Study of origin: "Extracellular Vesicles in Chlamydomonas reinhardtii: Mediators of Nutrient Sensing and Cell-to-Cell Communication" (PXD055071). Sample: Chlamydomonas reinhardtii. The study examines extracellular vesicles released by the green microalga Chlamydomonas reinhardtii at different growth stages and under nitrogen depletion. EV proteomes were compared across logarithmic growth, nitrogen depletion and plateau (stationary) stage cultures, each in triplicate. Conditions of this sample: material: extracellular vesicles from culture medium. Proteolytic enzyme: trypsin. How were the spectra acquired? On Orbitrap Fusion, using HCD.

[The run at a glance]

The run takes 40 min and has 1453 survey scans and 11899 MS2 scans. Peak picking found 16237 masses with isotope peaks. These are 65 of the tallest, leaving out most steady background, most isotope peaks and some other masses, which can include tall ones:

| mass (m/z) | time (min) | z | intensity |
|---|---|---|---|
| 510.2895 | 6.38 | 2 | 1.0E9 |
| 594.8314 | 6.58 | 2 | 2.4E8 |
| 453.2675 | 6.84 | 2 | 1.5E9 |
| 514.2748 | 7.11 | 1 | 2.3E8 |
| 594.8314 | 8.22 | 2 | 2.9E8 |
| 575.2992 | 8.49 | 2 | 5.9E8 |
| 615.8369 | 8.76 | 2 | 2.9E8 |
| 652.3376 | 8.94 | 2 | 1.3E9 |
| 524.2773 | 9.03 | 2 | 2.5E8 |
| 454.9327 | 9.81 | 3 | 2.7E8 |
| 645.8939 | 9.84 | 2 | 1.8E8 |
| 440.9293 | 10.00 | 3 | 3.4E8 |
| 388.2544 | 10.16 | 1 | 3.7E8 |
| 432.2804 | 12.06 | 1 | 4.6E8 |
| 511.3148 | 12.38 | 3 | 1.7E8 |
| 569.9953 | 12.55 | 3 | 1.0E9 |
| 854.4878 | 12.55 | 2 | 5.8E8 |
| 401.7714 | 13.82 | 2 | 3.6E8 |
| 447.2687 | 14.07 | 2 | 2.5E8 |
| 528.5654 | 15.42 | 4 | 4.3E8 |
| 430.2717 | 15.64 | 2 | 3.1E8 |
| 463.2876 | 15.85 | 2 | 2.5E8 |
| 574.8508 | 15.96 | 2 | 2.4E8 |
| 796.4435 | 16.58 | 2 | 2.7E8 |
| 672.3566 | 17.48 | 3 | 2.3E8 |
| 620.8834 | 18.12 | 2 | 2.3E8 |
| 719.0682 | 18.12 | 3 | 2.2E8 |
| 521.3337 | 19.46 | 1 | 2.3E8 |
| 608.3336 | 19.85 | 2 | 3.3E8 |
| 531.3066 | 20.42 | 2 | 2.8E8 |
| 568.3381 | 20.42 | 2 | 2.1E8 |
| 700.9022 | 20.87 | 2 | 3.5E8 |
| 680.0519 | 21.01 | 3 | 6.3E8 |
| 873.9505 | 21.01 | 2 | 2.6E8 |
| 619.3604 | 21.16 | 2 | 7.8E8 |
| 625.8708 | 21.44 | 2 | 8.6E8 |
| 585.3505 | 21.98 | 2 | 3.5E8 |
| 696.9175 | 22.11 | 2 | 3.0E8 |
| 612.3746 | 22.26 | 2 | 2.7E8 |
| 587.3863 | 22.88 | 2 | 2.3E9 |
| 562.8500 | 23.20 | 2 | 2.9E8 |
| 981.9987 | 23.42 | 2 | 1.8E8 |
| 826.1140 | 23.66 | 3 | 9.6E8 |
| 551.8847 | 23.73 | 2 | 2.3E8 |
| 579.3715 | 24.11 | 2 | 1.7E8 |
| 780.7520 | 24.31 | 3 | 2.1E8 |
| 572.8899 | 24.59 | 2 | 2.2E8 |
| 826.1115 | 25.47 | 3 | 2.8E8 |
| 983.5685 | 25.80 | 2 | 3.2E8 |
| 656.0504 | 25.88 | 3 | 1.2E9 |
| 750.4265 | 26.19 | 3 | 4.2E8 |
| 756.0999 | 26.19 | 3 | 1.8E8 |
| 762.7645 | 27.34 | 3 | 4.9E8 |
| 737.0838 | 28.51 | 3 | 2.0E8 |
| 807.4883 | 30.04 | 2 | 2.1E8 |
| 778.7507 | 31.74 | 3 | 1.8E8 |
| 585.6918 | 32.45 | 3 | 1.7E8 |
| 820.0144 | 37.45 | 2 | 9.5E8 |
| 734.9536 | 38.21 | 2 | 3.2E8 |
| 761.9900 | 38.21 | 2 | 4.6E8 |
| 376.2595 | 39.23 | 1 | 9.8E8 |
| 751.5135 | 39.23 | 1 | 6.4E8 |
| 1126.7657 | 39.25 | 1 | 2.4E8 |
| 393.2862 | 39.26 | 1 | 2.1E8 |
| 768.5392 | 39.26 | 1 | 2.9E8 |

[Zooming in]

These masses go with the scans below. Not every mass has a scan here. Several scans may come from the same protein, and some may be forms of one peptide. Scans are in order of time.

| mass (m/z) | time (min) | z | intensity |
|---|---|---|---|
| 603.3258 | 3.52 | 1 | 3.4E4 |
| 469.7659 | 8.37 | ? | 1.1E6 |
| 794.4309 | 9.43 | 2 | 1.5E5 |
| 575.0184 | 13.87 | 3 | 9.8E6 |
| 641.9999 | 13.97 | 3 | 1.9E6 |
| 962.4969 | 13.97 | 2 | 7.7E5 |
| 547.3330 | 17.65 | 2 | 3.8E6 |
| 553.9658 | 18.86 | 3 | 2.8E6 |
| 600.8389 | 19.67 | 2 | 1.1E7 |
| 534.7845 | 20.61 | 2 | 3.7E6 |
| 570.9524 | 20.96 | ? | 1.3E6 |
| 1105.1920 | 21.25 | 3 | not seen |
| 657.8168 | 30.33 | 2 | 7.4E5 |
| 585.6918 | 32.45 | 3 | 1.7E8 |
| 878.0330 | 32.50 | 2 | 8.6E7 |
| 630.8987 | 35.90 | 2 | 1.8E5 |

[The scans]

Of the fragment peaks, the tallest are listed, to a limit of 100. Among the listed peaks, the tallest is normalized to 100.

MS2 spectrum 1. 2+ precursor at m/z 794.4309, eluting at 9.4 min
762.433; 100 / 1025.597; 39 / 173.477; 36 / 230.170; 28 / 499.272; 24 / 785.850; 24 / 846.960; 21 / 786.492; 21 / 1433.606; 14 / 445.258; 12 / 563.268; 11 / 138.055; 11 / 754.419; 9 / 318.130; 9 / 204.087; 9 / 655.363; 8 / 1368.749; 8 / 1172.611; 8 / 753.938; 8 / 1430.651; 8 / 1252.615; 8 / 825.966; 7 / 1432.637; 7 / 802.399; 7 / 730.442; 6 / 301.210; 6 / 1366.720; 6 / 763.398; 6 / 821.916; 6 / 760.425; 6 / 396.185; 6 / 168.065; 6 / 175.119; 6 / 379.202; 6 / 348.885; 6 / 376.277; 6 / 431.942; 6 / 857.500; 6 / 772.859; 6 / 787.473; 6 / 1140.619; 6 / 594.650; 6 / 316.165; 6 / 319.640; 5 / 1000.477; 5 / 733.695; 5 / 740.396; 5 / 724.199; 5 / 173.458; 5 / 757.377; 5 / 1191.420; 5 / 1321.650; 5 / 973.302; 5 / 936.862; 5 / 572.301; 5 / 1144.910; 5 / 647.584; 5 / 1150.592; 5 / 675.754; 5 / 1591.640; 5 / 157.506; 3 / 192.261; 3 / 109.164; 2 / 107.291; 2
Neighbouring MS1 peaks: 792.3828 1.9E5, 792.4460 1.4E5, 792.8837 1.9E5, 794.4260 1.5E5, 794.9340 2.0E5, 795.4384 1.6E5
Annotated peaks: none made
Interpretation: not identified

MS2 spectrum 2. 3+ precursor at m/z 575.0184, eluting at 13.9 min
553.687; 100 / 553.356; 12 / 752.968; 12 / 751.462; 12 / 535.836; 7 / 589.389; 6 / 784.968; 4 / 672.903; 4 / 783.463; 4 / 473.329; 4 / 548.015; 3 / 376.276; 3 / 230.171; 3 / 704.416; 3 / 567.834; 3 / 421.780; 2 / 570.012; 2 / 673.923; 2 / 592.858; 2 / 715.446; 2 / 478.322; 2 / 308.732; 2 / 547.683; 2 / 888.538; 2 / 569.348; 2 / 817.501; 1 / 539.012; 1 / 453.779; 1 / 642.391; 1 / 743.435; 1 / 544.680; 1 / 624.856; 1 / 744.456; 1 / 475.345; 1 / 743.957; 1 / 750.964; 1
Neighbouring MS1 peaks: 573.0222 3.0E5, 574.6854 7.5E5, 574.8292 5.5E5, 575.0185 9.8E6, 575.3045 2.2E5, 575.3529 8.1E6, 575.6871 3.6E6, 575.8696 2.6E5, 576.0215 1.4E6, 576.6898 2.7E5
Annotated peaks: 376.276 = y1 +K[+229.1629], 475.345 = y2 +V, 589.389 = y3 +N, 704.416 = y4 +D, 817.501 = y5 +I, 888.538 = y6 +A, 673.923 = y8^2 +K[+229.1629]T, 453.779 = b4^2, 567.834 = b6^2 +ID, 624.856 = b7^2 +N, 553.687 = precursor-CH4SO^3, 569.348 = precursor-NH3^3, 230.171 = intact tag
Interpretation: [+229.1629]-M[+15.9949]K[+229.1629]TAIDNVK[+229.1629]
P(correct): 90%
Protein: FAS1 domain-containing protein (CHLRE_09g394200v5, A0A2K3DDA0)

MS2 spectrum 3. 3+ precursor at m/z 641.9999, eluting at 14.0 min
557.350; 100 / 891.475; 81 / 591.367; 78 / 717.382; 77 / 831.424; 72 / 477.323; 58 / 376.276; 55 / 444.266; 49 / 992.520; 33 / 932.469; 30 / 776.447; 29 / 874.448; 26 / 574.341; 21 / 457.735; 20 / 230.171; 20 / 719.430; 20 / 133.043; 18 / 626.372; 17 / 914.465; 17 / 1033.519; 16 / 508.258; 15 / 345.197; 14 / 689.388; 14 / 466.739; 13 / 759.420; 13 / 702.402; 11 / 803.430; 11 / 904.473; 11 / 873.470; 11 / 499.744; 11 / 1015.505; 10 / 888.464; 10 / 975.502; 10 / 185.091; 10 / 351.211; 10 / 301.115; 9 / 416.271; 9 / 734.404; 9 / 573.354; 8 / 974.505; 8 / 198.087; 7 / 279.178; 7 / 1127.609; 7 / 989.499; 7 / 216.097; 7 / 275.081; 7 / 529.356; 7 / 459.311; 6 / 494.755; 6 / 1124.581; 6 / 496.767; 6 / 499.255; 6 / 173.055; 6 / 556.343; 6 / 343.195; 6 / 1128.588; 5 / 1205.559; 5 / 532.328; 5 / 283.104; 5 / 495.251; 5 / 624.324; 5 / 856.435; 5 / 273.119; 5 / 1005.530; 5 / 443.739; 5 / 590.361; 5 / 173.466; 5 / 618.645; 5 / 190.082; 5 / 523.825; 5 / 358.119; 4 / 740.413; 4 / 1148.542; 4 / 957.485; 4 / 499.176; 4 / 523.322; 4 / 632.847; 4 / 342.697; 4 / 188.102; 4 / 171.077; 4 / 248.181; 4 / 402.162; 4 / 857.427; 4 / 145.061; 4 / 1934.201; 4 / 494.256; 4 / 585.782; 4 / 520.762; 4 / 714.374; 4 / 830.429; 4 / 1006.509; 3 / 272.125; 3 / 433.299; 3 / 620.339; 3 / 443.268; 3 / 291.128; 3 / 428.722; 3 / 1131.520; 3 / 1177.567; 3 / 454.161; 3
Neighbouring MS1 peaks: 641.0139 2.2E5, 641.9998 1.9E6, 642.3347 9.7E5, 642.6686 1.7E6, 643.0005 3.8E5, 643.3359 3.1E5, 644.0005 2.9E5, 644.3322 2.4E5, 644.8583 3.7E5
Annotated peaks: 376.276 = y1 +K[+229.1629], 477.323 = y2 +T, 591.367 = y3 +N, 719.430 = y4 +Q, 776.447 = y5 +G, 891.475 = y6 +N[+0.9840], 992.520 = y7 +T, 496.767 = y7^2, 345.197 = b1 +[+229.1629]-D, 444.266 = b2 +V, 557.350 = b3 +L, 717.382 = b4 +C[+57.0215], 831.424 = b5 +N, 932.469 = b6 +T, 1033.519 = b7 +T, 1148.542 = b8 +N[+0.9840], 1205.559 = b9 +G, 459.311 = y2-H2O, 573.354 = y3-H2O, 574.341 = y3-NH3, 702.402 = y4-NH3, 351.211 = y4-H2O^2, 759.420 = y5-NH3, 873.470 = y6-H2O, 874.448 = y6-NH3, 974.505 = y7-H2O, 975.502 = y7-NH3, 914.465 = b6-H2O, 1015.505 = b7-H2O, 1131.520 = b8-NH3, 416.271 = a2, 529.356 = a3, 689.388 = a4, 803.430 = a5, 904.473 = a6, 1005.530 = a7, 1177.567 = a9, 145.061 = internal N[+0.9840]G-CO, 173.055 = internal N[+0.9840]G, 188.102 = internal NT-CO, 198.087 = internal NT-H2O, 216.097 = internal NT, 275.081 = internal C[+57.0215]N, 301.115 = internal N[+0.9840]GQ, 402.162 = internal TN[+0.9840]GQ, 133.043 = imm(C(cam)), 230.171 = intact tag
Interpretation: [+229.1629]-DVLC[+57.0215]NTTN[+0.9840]GQNTK[+229.1629]
P(correct): 99%
Protein: FAS1 domain-containing protein (CHLRE_09g394200v5, A0A2K3DDA0)

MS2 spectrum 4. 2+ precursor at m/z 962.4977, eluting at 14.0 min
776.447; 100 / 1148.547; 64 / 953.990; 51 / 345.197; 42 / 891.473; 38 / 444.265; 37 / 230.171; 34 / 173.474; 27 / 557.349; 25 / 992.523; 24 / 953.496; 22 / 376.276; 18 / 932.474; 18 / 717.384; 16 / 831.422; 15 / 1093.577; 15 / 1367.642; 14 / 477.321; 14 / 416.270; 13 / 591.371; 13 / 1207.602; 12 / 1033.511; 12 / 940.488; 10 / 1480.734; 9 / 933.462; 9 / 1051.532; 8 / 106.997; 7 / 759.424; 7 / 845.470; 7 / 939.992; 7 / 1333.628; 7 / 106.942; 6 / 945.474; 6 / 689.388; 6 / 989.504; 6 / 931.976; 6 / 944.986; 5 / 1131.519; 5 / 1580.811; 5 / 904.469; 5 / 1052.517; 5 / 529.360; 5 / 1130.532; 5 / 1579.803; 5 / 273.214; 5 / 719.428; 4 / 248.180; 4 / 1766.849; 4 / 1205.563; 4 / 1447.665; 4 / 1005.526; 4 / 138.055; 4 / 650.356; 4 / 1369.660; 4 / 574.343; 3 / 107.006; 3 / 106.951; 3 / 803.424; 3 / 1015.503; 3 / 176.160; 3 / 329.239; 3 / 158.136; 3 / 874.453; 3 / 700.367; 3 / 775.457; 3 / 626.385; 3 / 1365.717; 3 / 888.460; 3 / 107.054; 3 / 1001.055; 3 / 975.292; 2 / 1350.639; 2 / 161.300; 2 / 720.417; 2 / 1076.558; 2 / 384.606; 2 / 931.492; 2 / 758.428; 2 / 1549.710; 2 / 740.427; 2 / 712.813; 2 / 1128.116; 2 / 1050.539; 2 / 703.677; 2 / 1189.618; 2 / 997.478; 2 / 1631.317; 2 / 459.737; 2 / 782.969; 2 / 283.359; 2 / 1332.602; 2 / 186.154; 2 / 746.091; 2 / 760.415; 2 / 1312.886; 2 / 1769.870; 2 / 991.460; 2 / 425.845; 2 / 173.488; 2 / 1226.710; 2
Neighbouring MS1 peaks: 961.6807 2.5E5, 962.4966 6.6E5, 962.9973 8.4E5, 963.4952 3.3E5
The same neutral mass as scan 3, at another charge and at about the same time. Shared peaks include that scan's b9, y1, y2, y3, y4, y5, y6 and y7.
Annotated peaks: 376.276 = y1 +K[+229.1629], 477.321 = y2 +T, 591.371 = y3 +N, 719.428 = y4 +Q, 776.447 = y5 +G, 891.473 = y6 +N[+0.9840], 992.523 = y7 +T, 1093.577 = y8 +T, 1207.602 = y9 +N, 1367.642 = y10 +C[+57.0215], 1480.734 = y11 +L, 1579.803 = y12 +V, 345.197 = b1 +[+229.1629]-D, 444.265 = b2 +V, 557.349 = b3 +L, 717.384 = b4 +C[+57.0215], 831.422 = b5 +N, 932.474 = b6 +T, 1033.511 = b7 +T, 1148.547 = b8 +N[+0.9840], 1205.563 = b9 +G, 1333.628 = b10 +Q, 1447.665 = b11 +N, 574.343 = y3-NH3, 758.428 = y5-H2O, 759.424 = y5-NH3, 874.453 = y6-NH3, 1076.558 = y8-NH3, 1189.618 = y9-H2O, 1015.503 = b7-H2O, 1130.532 = b8-H2O, 1131.519 = b8-NH3, 416.270 = a2, 529.360 = a3, 689.388 = a4, 803.424 = a5, 1005.526 = a7, 953.496 = precursor-H2O^2, 953.990 = precursor-NH3^2, 230.171 = intact tag, 1580.811 = y12+i
Interpretation: [+229.1629]-DVLC[+57.0215]NTTN[+0.9840]GQNTK[+229.1629]
P(correct): 99%
Protein: FAS1 domain-containing protein (CHLRE_09g394200v5, A0A2K3DDA0)

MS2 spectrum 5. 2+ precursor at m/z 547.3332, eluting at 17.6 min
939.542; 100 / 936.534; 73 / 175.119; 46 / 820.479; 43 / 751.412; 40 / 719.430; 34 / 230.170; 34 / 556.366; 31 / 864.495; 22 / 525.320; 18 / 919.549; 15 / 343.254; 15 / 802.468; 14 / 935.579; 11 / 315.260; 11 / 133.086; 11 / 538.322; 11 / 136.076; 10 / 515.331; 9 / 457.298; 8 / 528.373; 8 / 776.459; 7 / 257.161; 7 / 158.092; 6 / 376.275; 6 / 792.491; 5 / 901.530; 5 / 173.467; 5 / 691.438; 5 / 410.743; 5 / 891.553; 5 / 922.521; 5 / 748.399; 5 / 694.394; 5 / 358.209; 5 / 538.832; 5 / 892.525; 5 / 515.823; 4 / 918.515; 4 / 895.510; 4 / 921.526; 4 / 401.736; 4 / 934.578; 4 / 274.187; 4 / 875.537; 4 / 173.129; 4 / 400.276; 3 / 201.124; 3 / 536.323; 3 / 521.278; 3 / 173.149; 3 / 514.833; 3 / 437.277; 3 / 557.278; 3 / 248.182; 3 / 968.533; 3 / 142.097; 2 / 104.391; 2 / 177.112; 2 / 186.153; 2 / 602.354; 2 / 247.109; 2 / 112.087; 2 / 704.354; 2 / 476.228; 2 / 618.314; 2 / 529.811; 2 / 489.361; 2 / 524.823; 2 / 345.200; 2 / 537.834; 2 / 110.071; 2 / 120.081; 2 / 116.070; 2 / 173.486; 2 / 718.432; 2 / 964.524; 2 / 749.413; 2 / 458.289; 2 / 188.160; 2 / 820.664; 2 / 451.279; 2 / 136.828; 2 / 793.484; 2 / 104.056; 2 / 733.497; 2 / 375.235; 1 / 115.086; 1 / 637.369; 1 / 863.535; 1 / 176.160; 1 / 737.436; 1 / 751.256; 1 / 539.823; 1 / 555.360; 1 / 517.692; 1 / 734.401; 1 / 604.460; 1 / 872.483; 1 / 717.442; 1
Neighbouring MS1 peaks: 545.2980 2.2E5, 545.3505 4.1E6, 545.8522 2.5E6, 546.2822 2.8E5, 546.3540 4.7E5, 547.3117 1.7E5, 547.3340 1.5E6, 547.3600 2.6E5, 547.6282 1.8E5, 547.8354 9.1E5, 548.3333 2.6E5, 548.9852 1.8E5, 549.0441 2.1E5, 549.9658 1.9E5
Annotated peaks: 175.119 = y1 +R, 274.187 = y2 +V, 375.235 = y3 +T, 637.369 = y5 +VY, 694.394 = y6 +G, 751.412 = y7 +G, 343.254 = b1 +[+229.1629]-L, 400.276 = b2 +G, 457.298 = b3 +G, 556.366 = b4 +V, 719.430 = b5 +Y, 820.479 = b6 +T, 919.549 = b7 +V, 158.092 = y1-NH3, 257.161 = y2-NH3, 358.209 = y3-NH3, 521.278 = y4-NH3, 802.468 = b6-H2O, 901.530 = b7-H2O, 315.260 = a1, 528.373 = a4, 691.438 = a5, 891.553 = a7, 538.322 = precursor-H2O^2, 173.129 = internal TV-CO, 201.124 = internal TV, 112.087 = imm(R-NH3), 136.076 = imm(Y), 230.170 = intact tag
Interpretation: [+229.1629]-LGGVYTVR
P(correct): 99%
Protein: FAS1 domain-containing protein (CHLRE_09g394200v5, A0A2K3DDA0)

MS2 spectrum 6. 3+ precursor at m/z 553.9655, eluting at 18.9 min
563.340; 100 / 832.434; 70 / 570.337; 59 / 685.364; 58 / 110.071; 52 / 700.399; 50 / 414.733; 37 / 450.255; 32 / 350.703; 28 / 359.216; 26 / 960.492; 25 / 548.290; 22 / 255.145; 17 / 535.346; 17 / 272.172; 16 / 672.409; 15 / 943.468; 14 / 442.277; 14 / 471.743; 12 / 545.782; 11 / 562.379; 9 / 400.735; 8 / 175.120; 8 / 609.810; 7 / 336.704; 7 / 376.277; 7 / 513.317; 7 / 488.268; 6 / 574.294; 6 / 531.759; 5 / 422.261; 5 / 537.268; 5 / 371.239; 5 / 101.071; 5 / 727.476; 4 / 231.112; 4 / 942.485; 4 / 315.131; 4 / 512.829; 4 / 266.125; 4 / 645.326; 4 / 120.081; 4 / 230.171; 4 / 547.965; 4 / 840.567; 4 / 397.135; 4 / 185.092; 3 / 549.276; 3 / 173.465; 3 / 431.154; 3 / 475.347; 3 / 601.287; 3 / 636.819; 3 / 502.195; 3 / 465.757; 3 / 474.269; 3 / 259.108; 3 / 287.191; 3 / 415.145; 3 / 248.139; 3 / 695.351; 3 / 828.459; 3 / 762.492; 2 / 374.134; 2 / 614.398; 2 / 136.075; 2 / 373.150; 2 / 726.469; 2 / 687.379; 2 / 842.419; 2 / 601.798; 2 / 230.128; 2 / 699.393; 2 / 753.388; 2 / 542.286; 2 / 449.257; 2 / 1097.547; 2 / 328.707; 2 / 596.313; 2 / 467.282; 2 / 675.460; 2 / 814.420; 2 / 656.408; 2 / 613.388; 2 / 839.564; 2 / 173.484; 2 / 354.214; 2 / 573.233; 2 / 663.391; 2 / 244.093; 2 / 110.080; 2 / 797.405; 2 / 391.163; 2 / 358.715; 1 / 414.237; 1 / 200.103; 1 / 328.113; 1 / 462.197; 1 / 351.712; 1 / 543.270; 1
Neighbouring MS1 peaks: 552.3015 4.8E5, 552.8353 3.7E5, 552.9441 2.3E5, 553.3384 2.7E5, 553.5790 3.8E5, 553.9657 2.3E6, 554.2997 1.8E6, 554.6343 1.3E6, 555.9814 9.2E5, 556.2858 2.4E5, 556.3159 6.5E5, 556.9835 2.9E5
Annotated peaks: 175.120 = y1 +R, 272.172 = y2 +P, 371.239 = y3 +V, 442.277 = y4 +A, 513.317 = y5 +A, 570.337 = y6 +G, 685.364 = y7 +D, 832.434 = y8 +F, 960.492 = y9 +Q, 1097.547 = y10 +H, 549.276 = y10^2, 287.191 = b1 +[+229.1629]-G, 450.255 = b2 +Y, 563.340 = b3 +L, 700.399 = b4 +H, 350.703 = b4^2, 828.459 = b5 +Q, 414.733 = b5^2, 488.268 = b6^2 +F, 545.782 = b7^2 +D, 574.294 = b8^2 +G, 609.810 = b9^2 +A, 645.326 = b10^2 +A, 255.145 = y2-NH3, 354.214 = y3-NH3, 814.420 = y8-H2O, 942.485 = y9-H2O, 943.468 = y9-NH3, 471.743 = y9-H2O^2, 537.268 = b7-NH3^2, 636.819 = b10-NH3^2, 422.261 = a2, 535.346 = a3, 672.409 = a4, 547.965 = precursor-H2O^3, 548.290 = precursor-NH3^3, 200.103 = internal GAA, 244.093 = internal DGA, 266.125 = internal HQ, 315.131 = internal DGAA, 391.163 = internal QFD, 101.071 = imm(Q), 110.071 = imm(H), 120.081 = imm(F), 136.075 = imm(Y), 230.171 = intact tag
Interpretation: [+229.1629]-GYLHQFDGAAVPR
P(correct): 99%
Protein: Peptidase M11 gametolysin domain-containing protein (CHLRE_17g708450v5, A0A2K3CPF9)

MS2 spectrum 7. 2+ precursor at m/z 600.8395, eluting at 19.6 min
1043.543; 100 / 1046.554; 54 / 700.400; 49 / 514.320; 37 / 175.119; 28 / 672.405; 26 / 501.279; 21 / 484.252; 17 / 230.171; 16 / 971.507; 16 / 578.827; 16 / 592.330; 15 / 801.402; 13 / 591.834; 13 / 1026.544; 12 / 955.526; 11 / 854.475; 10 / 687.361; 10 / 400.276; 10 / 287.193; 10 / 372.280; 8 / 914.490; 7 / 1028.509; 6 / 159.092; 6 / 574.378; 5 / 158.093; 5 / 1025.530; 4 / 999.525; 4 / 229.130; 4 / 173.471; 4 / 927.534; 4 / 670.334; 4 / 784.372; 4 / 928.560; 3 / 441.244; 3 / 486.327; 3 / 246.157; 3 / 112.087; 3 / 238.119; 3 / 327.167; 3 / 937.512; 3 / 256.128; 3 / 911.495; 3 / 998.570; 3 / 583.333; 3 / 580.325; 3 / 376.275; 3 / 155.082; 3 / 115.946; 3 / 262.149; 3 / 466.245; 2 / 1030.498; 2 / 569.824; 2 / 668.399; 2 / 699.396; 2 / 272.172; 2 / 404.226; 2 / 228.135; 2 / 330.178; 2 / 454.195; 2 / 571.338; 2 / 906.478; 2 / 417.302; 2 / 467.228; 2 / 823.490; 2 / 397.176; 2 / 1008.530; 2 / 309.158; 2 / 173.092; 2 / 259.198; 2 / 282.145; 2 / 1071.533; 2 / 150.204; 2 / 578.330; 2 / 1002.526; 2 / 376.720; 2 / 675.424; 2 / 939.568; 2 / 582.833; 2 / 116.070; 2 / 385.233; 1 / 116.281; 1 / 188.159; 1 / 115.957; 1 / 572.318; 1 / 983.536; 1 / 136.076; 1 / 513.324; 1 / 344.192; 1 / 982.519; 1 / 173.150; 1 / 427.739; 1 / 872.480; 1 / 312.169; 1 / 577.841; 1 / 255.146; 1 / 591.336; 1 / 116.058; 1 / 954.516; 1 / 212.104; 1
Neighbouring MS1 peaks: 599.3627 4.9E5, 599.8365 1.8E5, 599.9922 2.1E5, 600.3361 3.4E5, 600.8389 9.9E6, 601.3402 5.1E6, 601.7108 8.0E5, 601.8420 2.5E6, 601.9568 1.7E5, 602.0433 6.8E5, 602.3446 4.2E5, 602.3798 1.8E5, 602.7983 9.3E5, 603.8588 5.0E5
Annotated peaks: 175.119 = y1 +R, 246.157 = y2 +A, 404.226 = y4 +GT, 501.279 = y5 +P, 687.361 = y6 +W, 801.402 = y7 +N, 914.490 = y8 +L, 287.193 = b1 +[+229.1629]-G, 400.276 = b2 +L, 514.320 = b3 +N, 700.400 = b4 +W, 854.475 = b6 +PG, 955.526 = b7 +T, 158.093 = y1-NH3, 229.130 = y2-NH3, 330.178 = y3-NH3, 484.252 = y5-NH3, 670.334 = y6-NH3, 784.372 = y7-NH3, 937.512 = b7-H2O, 259.198 = a1, 372.280 = a2, 486.327 = a3, 672.405 = a4, 591.834 = precursor-H2O^2, 592.330 = precursor-NH3^2, 155.082 = internal PG, 173.092 = internal TA, 228.135 = internal LN, 238.119 = internal PGT-H2O, 256.128 = internal PGT, 327.167 = internal PGTA, 112.087 = imm(R-NH3), 159.092 = imm(W), 230.171 = intact tag
Interpretation: [+229.1629]-GLNWPGTAR
P(correct): 99%
Protein: FAS1 domain-containing protein (CHLRE_09g394200v5, A0A2K3DDA0)

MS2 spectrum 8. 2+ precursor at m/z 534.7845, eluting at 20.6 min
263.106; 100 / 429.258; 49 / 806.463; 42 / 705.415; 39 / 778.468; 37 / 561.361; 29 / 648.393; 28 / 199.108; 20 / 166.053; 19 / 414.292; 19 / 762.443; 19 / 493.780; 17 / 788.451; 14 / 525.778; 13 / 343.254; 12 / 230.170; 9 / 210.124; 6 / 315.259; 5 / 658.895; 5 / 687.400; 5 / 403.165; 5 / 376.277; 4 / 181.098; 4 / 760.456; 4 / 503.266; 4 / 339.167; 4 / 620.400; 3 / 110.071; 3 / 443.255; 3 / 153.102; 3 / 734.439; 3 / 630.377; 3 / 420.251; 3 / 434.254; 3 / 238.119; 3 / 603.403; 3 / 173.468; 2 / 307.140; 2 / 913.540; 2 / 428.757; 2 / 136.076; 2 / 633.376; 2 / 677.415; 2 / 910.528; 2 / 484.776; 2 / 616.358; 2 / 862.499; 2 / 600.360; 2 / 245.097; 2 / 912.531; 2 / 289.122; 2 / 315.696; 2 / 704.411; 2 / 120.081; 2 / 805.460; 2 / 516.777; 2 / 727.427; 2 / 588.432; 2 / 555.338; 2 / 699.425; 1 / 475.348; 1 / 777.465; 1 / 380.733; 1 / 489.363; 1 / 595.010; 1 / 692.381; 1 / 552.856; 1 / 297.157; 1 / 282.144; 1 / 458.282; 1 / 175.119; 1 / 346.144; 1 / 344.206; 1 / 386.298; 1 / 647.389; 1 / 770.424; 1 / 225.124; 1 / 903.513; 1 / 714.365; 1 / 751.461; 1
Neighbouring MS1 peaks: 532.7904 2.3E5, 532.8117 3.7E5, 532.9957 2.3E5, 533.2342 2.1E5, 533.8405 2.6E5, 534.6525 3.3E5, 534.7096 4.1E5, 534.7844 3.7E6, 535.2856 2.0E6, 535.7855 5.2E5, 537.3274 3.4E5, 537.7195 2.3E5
Annotated peaks: 166.053 = y1 +M[+15.9949], 263.106 = y2 +P, 343.254 = b1 +[+229.1629]-I, 414.292 = b2 +A, 561.361 = b3 +F, 648.393 = b4 +S, 705.415 = b5 +G, 806.463 = b6 +T, 903.513 = b7 +P, 199.108 = y2-CH4SO, 245.097 = y2-H2O, 346.144 = y3-H2O, 403.165 = y4-H2O, 630.377 = b4-H2O, 687.400 = b5-H2O, 788.451 = b6-H2O, 315.259 = a1, 386.298 = a2, 620.400 = a4, 677.415 = a5, 778.468 = a6, 525.778 = precursor-H2O^2, 120.081 = imm(F), 230.170 = intact tag
Interpretation: [+229.1629]-IAFSGTPM[+15.9949]
P(correct): 99%
Protein: FAS1 domain-containing protein (CHLRE_09g394200v5, A0A2K3DDA0)

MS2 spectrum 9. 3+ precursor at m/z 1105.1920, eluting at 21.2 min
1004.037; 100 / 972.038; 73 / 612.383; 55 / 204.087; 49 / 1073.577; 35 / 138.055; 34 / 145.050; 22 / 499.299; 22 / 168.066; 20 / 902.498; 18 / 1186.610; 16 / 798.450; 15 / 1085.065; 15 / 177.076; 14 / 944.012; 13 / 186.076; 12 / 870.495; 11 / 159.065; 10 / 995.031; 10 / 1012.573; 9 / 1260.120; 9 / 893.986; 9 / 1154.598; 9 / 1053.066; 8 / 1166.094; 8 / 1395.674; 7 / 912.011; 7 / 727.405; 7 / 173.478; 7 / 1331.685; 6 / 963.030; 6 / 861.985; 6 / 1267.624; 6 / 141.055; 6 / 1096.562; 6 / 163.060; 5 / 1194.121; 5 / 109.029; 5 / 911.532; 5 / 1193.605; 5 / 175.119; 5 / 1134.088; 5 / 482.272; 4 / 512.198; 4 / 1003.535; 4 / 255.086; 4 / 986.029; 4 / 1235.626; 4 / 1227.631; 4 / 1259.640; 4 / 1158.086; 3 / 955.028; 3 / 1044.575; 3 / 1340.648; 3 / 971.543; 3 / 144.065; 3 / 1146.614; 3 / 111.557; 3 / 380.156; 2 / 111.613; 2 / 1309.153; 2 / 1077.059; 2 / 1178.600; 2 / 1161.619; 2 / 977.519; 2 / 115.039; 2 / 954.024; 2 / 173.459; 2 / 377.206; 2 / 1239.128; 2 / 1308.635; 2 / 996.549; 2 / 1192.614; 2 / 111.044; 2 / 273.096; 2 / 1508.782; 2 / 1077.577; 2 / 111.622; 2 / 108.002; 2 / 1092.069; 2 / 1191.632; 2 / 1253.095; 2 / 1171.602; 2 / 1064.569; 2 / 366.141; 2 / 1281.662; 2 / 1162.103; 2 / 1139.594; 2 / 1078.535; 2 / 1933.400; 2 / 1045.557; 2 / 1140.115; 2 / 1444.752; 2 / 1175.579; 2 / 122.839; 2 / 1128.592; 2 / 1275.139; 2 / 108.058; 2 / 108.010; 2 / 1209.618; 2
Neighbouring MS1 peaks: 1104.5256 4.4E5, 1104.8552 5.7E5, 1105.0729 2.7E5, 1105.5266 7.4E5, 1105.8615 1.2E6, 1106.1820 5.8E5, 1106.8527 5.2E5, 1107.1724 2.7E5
Annotated peaks: 175.119 = y1 +R, 499.299 = y4 +PVQ, 612.383 = y5 +I, 727.405 = y6 +D, 798.450 = y7 +A, 911.532 = y8 +I, 1012.573 = y9 +T, 482.272 = y4-NH3, 138.055 = ox HexNAc fragment, 144.065 = ox HexNAc fragment, 168.066 = ox HexNAc-2H2O, 186.076 = ox HexNAc-H2O, 204.087 = ox HexNAc, 366.141 = ox HexHexNAc, 512.198 = ox HexHexNAcFuc, 1178.600 = Y3^2, 1259.640 = Y4^2, 1340.648 = Y5^2
Interpretation: [+229.1629]-MTSNITIADIPVQR carrying about 1525 Da of N-glycan of unsettled composition, taking the precursor as the M+1 isotope peak
P(correct): 90%
Protein: FAS1 domain-containing protein (CHLRE_09g394200v5, A0A2K3DDA0)

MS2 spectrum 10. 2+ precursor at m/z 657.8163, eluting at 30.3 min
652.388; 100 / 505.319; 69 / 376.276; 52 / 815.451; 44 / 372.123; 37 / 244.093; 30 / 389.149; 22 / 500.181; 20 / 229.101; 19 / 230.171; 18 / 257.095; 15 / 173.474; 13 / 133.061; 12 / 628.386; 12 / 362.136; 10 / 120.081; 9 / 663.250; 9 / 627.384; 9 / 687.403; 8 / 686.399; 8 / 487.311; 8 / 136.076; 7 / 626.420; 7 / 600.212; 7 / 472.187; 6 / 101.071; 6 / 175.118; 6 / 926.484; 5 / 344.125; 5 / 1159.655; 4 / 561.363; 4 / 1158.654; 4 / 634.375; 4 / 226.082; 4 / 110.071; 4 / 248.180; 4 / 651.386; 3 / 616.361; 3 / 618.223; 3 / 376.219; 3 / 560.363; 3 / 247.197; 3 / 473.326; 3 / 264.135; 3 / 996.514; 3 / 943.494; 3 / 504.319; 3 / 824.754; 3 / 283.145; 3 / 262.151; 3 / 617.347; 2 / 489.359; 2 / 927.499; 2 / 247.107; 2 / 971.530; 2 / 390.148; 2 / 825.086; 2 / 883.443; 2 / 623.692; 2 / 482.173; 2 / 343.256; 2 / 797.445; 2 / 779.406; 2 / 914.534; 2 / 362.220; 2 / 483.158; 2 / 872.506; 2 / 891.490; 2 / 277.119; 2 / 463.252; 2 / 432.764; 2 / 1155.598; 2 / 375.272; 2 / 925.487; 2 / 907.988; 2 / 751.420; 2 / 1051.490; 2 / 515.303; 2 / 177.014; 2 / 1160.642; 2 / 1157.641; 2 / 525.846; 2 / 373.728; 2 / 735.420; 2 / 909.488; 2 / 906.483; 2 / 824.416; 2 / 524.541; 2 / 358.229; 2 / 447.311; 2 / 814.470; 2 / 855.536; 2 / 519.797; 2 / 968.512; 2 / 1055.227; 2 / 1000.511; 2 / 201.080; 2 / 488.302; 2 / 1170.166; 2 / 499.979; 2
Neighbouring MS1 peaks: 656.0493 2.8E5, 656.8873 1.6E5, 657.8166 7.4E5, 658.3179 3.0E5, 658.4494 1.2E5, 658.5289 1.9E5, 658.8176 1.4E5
Annotated peaks: none made
Interpretation: no confident match

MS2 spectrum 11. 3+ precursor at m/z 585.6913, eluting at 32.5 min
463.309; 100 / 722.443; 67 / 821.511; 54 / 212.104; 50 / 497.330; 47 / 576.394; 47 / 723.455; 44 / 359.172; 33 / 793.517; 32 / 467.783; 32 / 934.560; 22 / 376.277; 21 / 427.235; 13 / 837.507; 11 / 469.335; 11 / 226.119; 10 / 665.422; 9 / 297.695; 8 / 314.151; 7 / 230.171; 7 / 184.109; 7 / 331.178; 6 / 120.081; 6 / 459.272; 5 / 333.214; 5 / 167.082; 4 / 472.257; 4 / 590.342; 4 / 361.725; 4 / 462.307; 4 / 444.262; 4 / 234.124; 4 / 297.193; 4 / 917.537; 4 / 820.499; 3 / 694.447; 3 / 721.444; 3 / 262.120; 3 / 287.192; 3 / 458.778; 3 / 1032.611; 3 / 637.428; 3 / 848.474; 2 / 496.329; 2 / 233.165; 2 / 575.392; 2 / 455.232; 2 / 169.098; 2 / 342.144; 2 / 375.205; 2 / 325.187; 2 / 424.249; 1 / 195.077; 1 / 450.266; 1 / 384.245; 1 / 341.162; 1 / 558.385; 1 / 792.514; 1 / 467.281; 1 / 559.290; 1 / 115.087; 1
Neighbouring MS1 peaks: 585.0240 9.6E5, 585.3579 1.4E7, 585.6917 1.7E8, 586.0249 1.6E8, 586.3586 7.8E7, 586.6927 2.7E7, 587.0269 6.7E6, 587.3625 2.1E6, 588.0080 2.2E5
Annotated peaks: 376.277 = y1 +K[+229.1629], 463.309 = y2 +S, 576.394 = y3 +L, 837.507 = y5 +NF, 934.560 = y6 +P, 467.783 = y6^2, 287.192 = b1 +[+229.1629]-G, 384.245 = b2 +P, 497.330 = b3 +I, 665.422 = b5 +PA, 722.443 = b6 +G, 821.511 = b7 +V, 1032.611 = b9 +PN, 558.385 = y3-H2O, 917.537 = y6-NH3, 458.778 = y6-H2O^2, 459.272 = y6-NH3^2, 469.335 = a3, 637.428 = a5, 694.447 = a6, 793.517 = a7, 169.098 = internal PA, 184.109 = internal PN-CO, 212.104 = internal PN, 226.119 = internal PAG, 234.124 = internal NF-CO, 262.120 = internal NF, 325.187 = internal PAGV, 359.172 = internal PNF, 375.205 = internal NFL, 472.257 = internal PNFL, 559.290 = internal PNFLS, 120.081 = imm(F), 230.171 = intact tag
Interpretation: [+229.1629]-GPIPAGVPNFLSK[+229.1629]
P(correct): 99%
Protein: FAS1 domain-containing protein (CHLRE_09g394200v5, A0A2K3DDA0)

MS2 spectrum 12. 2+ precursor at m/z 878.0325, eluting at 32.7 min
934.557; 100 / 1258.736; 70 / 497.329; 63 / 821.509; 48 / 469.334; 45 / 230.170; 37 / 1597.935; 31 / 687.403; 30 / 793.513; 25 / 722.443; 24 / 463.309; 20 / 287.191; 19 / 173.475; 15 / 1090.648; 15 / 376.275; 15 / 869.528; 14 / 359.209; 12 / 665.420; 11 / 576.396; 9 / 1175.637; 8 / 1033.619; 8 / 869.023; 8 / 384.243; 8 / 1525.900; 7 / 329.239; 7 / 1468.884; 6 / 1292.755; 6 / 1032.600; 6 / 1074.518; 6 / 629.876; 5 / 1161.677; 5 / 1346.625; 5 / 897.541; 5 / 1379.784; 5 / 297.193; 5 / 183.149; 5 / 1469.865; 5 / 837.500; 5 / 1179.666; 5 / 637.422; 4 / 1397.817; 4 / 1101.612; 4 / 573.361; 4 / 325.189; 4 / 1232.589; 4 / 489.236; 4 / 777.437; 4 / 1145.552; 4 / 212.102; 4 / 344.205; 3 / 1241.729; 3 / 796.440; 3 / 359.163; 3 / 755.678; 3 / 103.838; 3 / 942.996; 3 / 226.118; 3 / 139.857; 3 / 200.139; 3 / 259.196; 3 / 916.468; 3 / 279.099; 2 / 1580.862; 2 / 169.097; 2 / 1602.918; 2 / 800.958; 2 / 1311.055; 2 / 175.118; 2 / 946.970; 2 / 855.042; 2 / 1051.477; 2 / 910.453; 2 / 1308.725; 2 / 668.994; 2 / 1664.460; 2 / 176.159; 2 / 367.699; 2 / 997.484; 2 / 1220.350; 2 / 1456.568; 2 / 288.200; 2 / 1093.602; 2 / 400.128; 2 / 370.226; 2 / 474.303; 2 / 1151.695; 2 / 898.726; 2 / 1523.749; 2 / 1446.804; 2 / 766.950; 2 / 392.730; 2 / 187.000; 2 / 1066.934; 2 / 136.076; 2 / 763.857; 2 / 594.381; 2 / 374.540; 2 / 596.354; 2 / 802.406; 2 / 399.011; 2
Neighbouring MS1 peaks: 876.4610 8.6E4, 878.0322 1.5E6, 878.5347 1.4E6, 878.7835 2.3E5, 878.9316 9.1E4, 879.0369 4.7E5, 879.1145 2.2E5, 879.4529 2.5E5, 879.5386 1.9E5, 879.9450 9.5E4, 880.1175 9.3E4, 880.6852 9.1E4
Same neutral mass as scan 11, in a different charge state and at about the same time. Recurring here: scan 11's b6, b7, b9, y1, y2, y3, y5 and y6.
Annotated peaks: 376.275 = y1 +K[+229.1629], 463.309 = y2 +S, 576.396 = y3 +L, 837.500 = y5 +NF, 934.557 = y6 +P, 1033.619 = y7 +V, 1090.648 = y8 +G, 1161.677 = y9 +A, 1258.736 = y10 +P, 629.876 = y10^2, 1468.884 = y12 +PI, 287.191 = b1 +[+229.1629]-G, 384.243 = b2 +P, 497.329 = b3 +I, 594.381 = b4 +P, 665.420 = b5 +A, 722.443 = b6 +G, 821.509 = b7 +V, 1032.600 = b9 +PN, 1179.666 = b10 +F, 1292.755 = b11 +L, 1379.784 = b12 +S, 259.196 = a1, 469.334 = a3, 637.422 = a5, 793.513 = a7, 869.023 = precursor-H2O^2, 869.528 = precursor-NH3^2, 169.097 = internal PA, 212.102 = internal PN, 226.118 = internal PAG, 325.189 = internal PAGV, 230.170 = intact tag
Interpretation: [+229.1629]-GPIPAGVPNFLSK[+229.1629]
P(correct): 99%
Protein: FAS1 domain-containing protein (CHLRE_09g394200v5, A0A2K3DDA0)

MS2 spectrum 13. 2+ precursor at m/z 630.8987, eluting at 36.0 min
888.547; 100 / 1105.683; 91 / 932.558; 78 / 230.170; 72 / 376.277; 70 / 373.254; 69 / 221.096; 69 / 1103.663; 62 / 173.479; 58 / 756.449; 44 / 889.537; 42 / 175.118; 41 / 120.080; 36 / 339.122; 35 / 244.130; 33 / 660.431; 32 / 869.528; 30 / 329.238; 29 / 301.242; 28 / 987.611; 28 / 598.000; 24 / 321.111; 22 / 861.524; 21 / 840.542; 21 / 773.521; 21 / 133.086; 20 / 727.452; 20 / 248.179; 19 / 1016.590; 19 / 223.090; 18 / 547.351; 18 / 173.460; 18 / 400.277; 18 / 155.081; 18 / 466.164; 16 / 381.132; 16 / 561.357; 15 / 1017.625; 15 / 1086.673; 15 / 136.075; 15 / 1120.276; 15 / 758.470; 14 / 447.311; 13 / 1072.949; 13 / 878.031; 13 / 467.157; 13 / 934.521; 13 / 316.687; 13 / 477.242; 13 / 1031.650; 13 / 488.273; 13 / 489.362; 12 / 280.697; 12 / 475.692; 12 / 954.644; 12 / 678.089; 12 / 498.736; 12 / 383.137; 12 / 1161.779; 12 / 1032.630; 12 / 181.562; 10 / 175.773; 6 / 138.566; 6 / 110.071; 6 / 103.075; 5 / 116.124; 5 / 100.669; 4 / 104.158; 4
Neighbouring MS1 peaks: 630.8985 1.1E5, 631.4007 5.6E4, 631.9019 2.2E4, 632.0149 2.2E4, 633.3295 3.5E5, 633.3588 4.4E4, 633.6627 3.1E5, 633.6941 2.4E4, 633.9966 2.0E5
Annotated peaks: 175.118 = y1 +R, 373.254 = y3 +VV, 488.273 = y4 +D, 861.524 = y7 +FLL, 932.558 = y8 +A, 329.238 = b1 +[+229.1629]-V, 400.277 = b2 +A, 547.351 = b3 +F, 660.431 = b4 +L, 773.521 = b5 +L, 888.547 = b6 +D, 987.611 = b7 +V, 1086.673 = b8 +V, 301.242 = a1, 120.080 = imm(F), 230.170 = intact tag
Interpretation: [+229.1629]-VAFLLDVVR
P(correct): 99%
Protein: Glycoside hydrolase family 42 N-terminal domain-containing protein (CHLRE_02g117200v5, A0A2K3E3G4)

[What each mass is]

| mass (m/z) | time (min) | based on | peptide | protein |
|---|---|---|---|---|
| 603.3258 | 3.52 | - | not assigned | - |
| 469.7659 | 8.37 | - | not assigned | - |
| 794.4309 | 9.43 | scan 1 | not assigned | - |
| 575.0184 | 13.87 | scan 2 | [+229.1629]-M[+15.9949]K[+229.1629]TAIDNVK[+229.1629] | FAS1 domain-containing protein (A0A2K3DDA0) |
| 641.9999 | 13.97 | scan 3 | [+229.1629]-DVLC[+57.0215]NTTN[+0.9840]GQNTK[+229.1629] | FAS1 domain-containing protein (A0A2K3DDA0) |
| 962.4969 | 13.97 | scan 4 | [+229.1629]-DVLC[+57.0215]NTTN[+0.9840]GQNTK[+229.1629] | FAS1 domain-containing protein (A0A2K3DDA0) |
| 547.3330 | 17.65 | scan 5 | [+229.1629]-LGGVYTVR | FAS1 domain-containing protein (A0A2K3DDA0) |
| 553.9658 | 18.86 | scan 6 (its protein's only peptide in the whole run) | [+229.1629]-GYLHQFDGAAVPR | Peptidase M11 gametolysin domain-containing protein (A0A2K3CPF9) (rests on one peptide) |
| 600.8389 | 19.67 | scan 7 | [+229.1629]-GLNWPGTAR | FAS1 domain-containing protein (A0A2K3DDA0) |
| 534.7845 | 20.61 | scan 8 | [+229.1629]-IAFSGTPM[+15.9949] | FAS1 domain-containing protein (A0A2K3DDA0) |
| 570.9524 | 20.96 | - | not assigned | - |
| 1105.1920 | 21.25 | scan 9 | [+229.1629]-MTSNITIADIPVQR with an N-glycan of about 1525 Da, composition not settled, taking the precursor as the M+1 isotope peak | FAS1 domain-containing protein (A0A2K3DDA0) |
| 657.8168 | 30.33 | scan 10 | not assigned | - |
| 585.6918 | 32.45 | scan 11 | [+229.1629]-GPIPAGVPNFLSK[+229.1629] | FAS1 domain-containing protein (A0A2K3DDA0) |
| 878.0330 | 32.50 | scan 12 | [+229.1629]-GPIPAGVPNFLSK[+229.1629] | FAS1 domain-containing protein (A0A2K3DDA0) |
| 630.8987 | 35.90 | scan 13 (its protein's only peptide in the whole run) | [+229.1629]-VAFLLDVVR | Glycoside hydrolase family 42 N-terminal domain-containing protein (A0A2K3E3G4) (rests on one peptide) |

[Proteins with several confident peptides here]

- Scans 2, 3, 4, 5, 7, 8, 9, 11 and 12: 7 peptides of FAS1 domain-containing protein (CHLRE_09g394200v5, A0A2K3DDA0). These scans cover residues 340-348, 373-381, 1015-1028, 1147-1159, 1204-1211, 1332-1339 and 1452-1464 of its 1496 residues.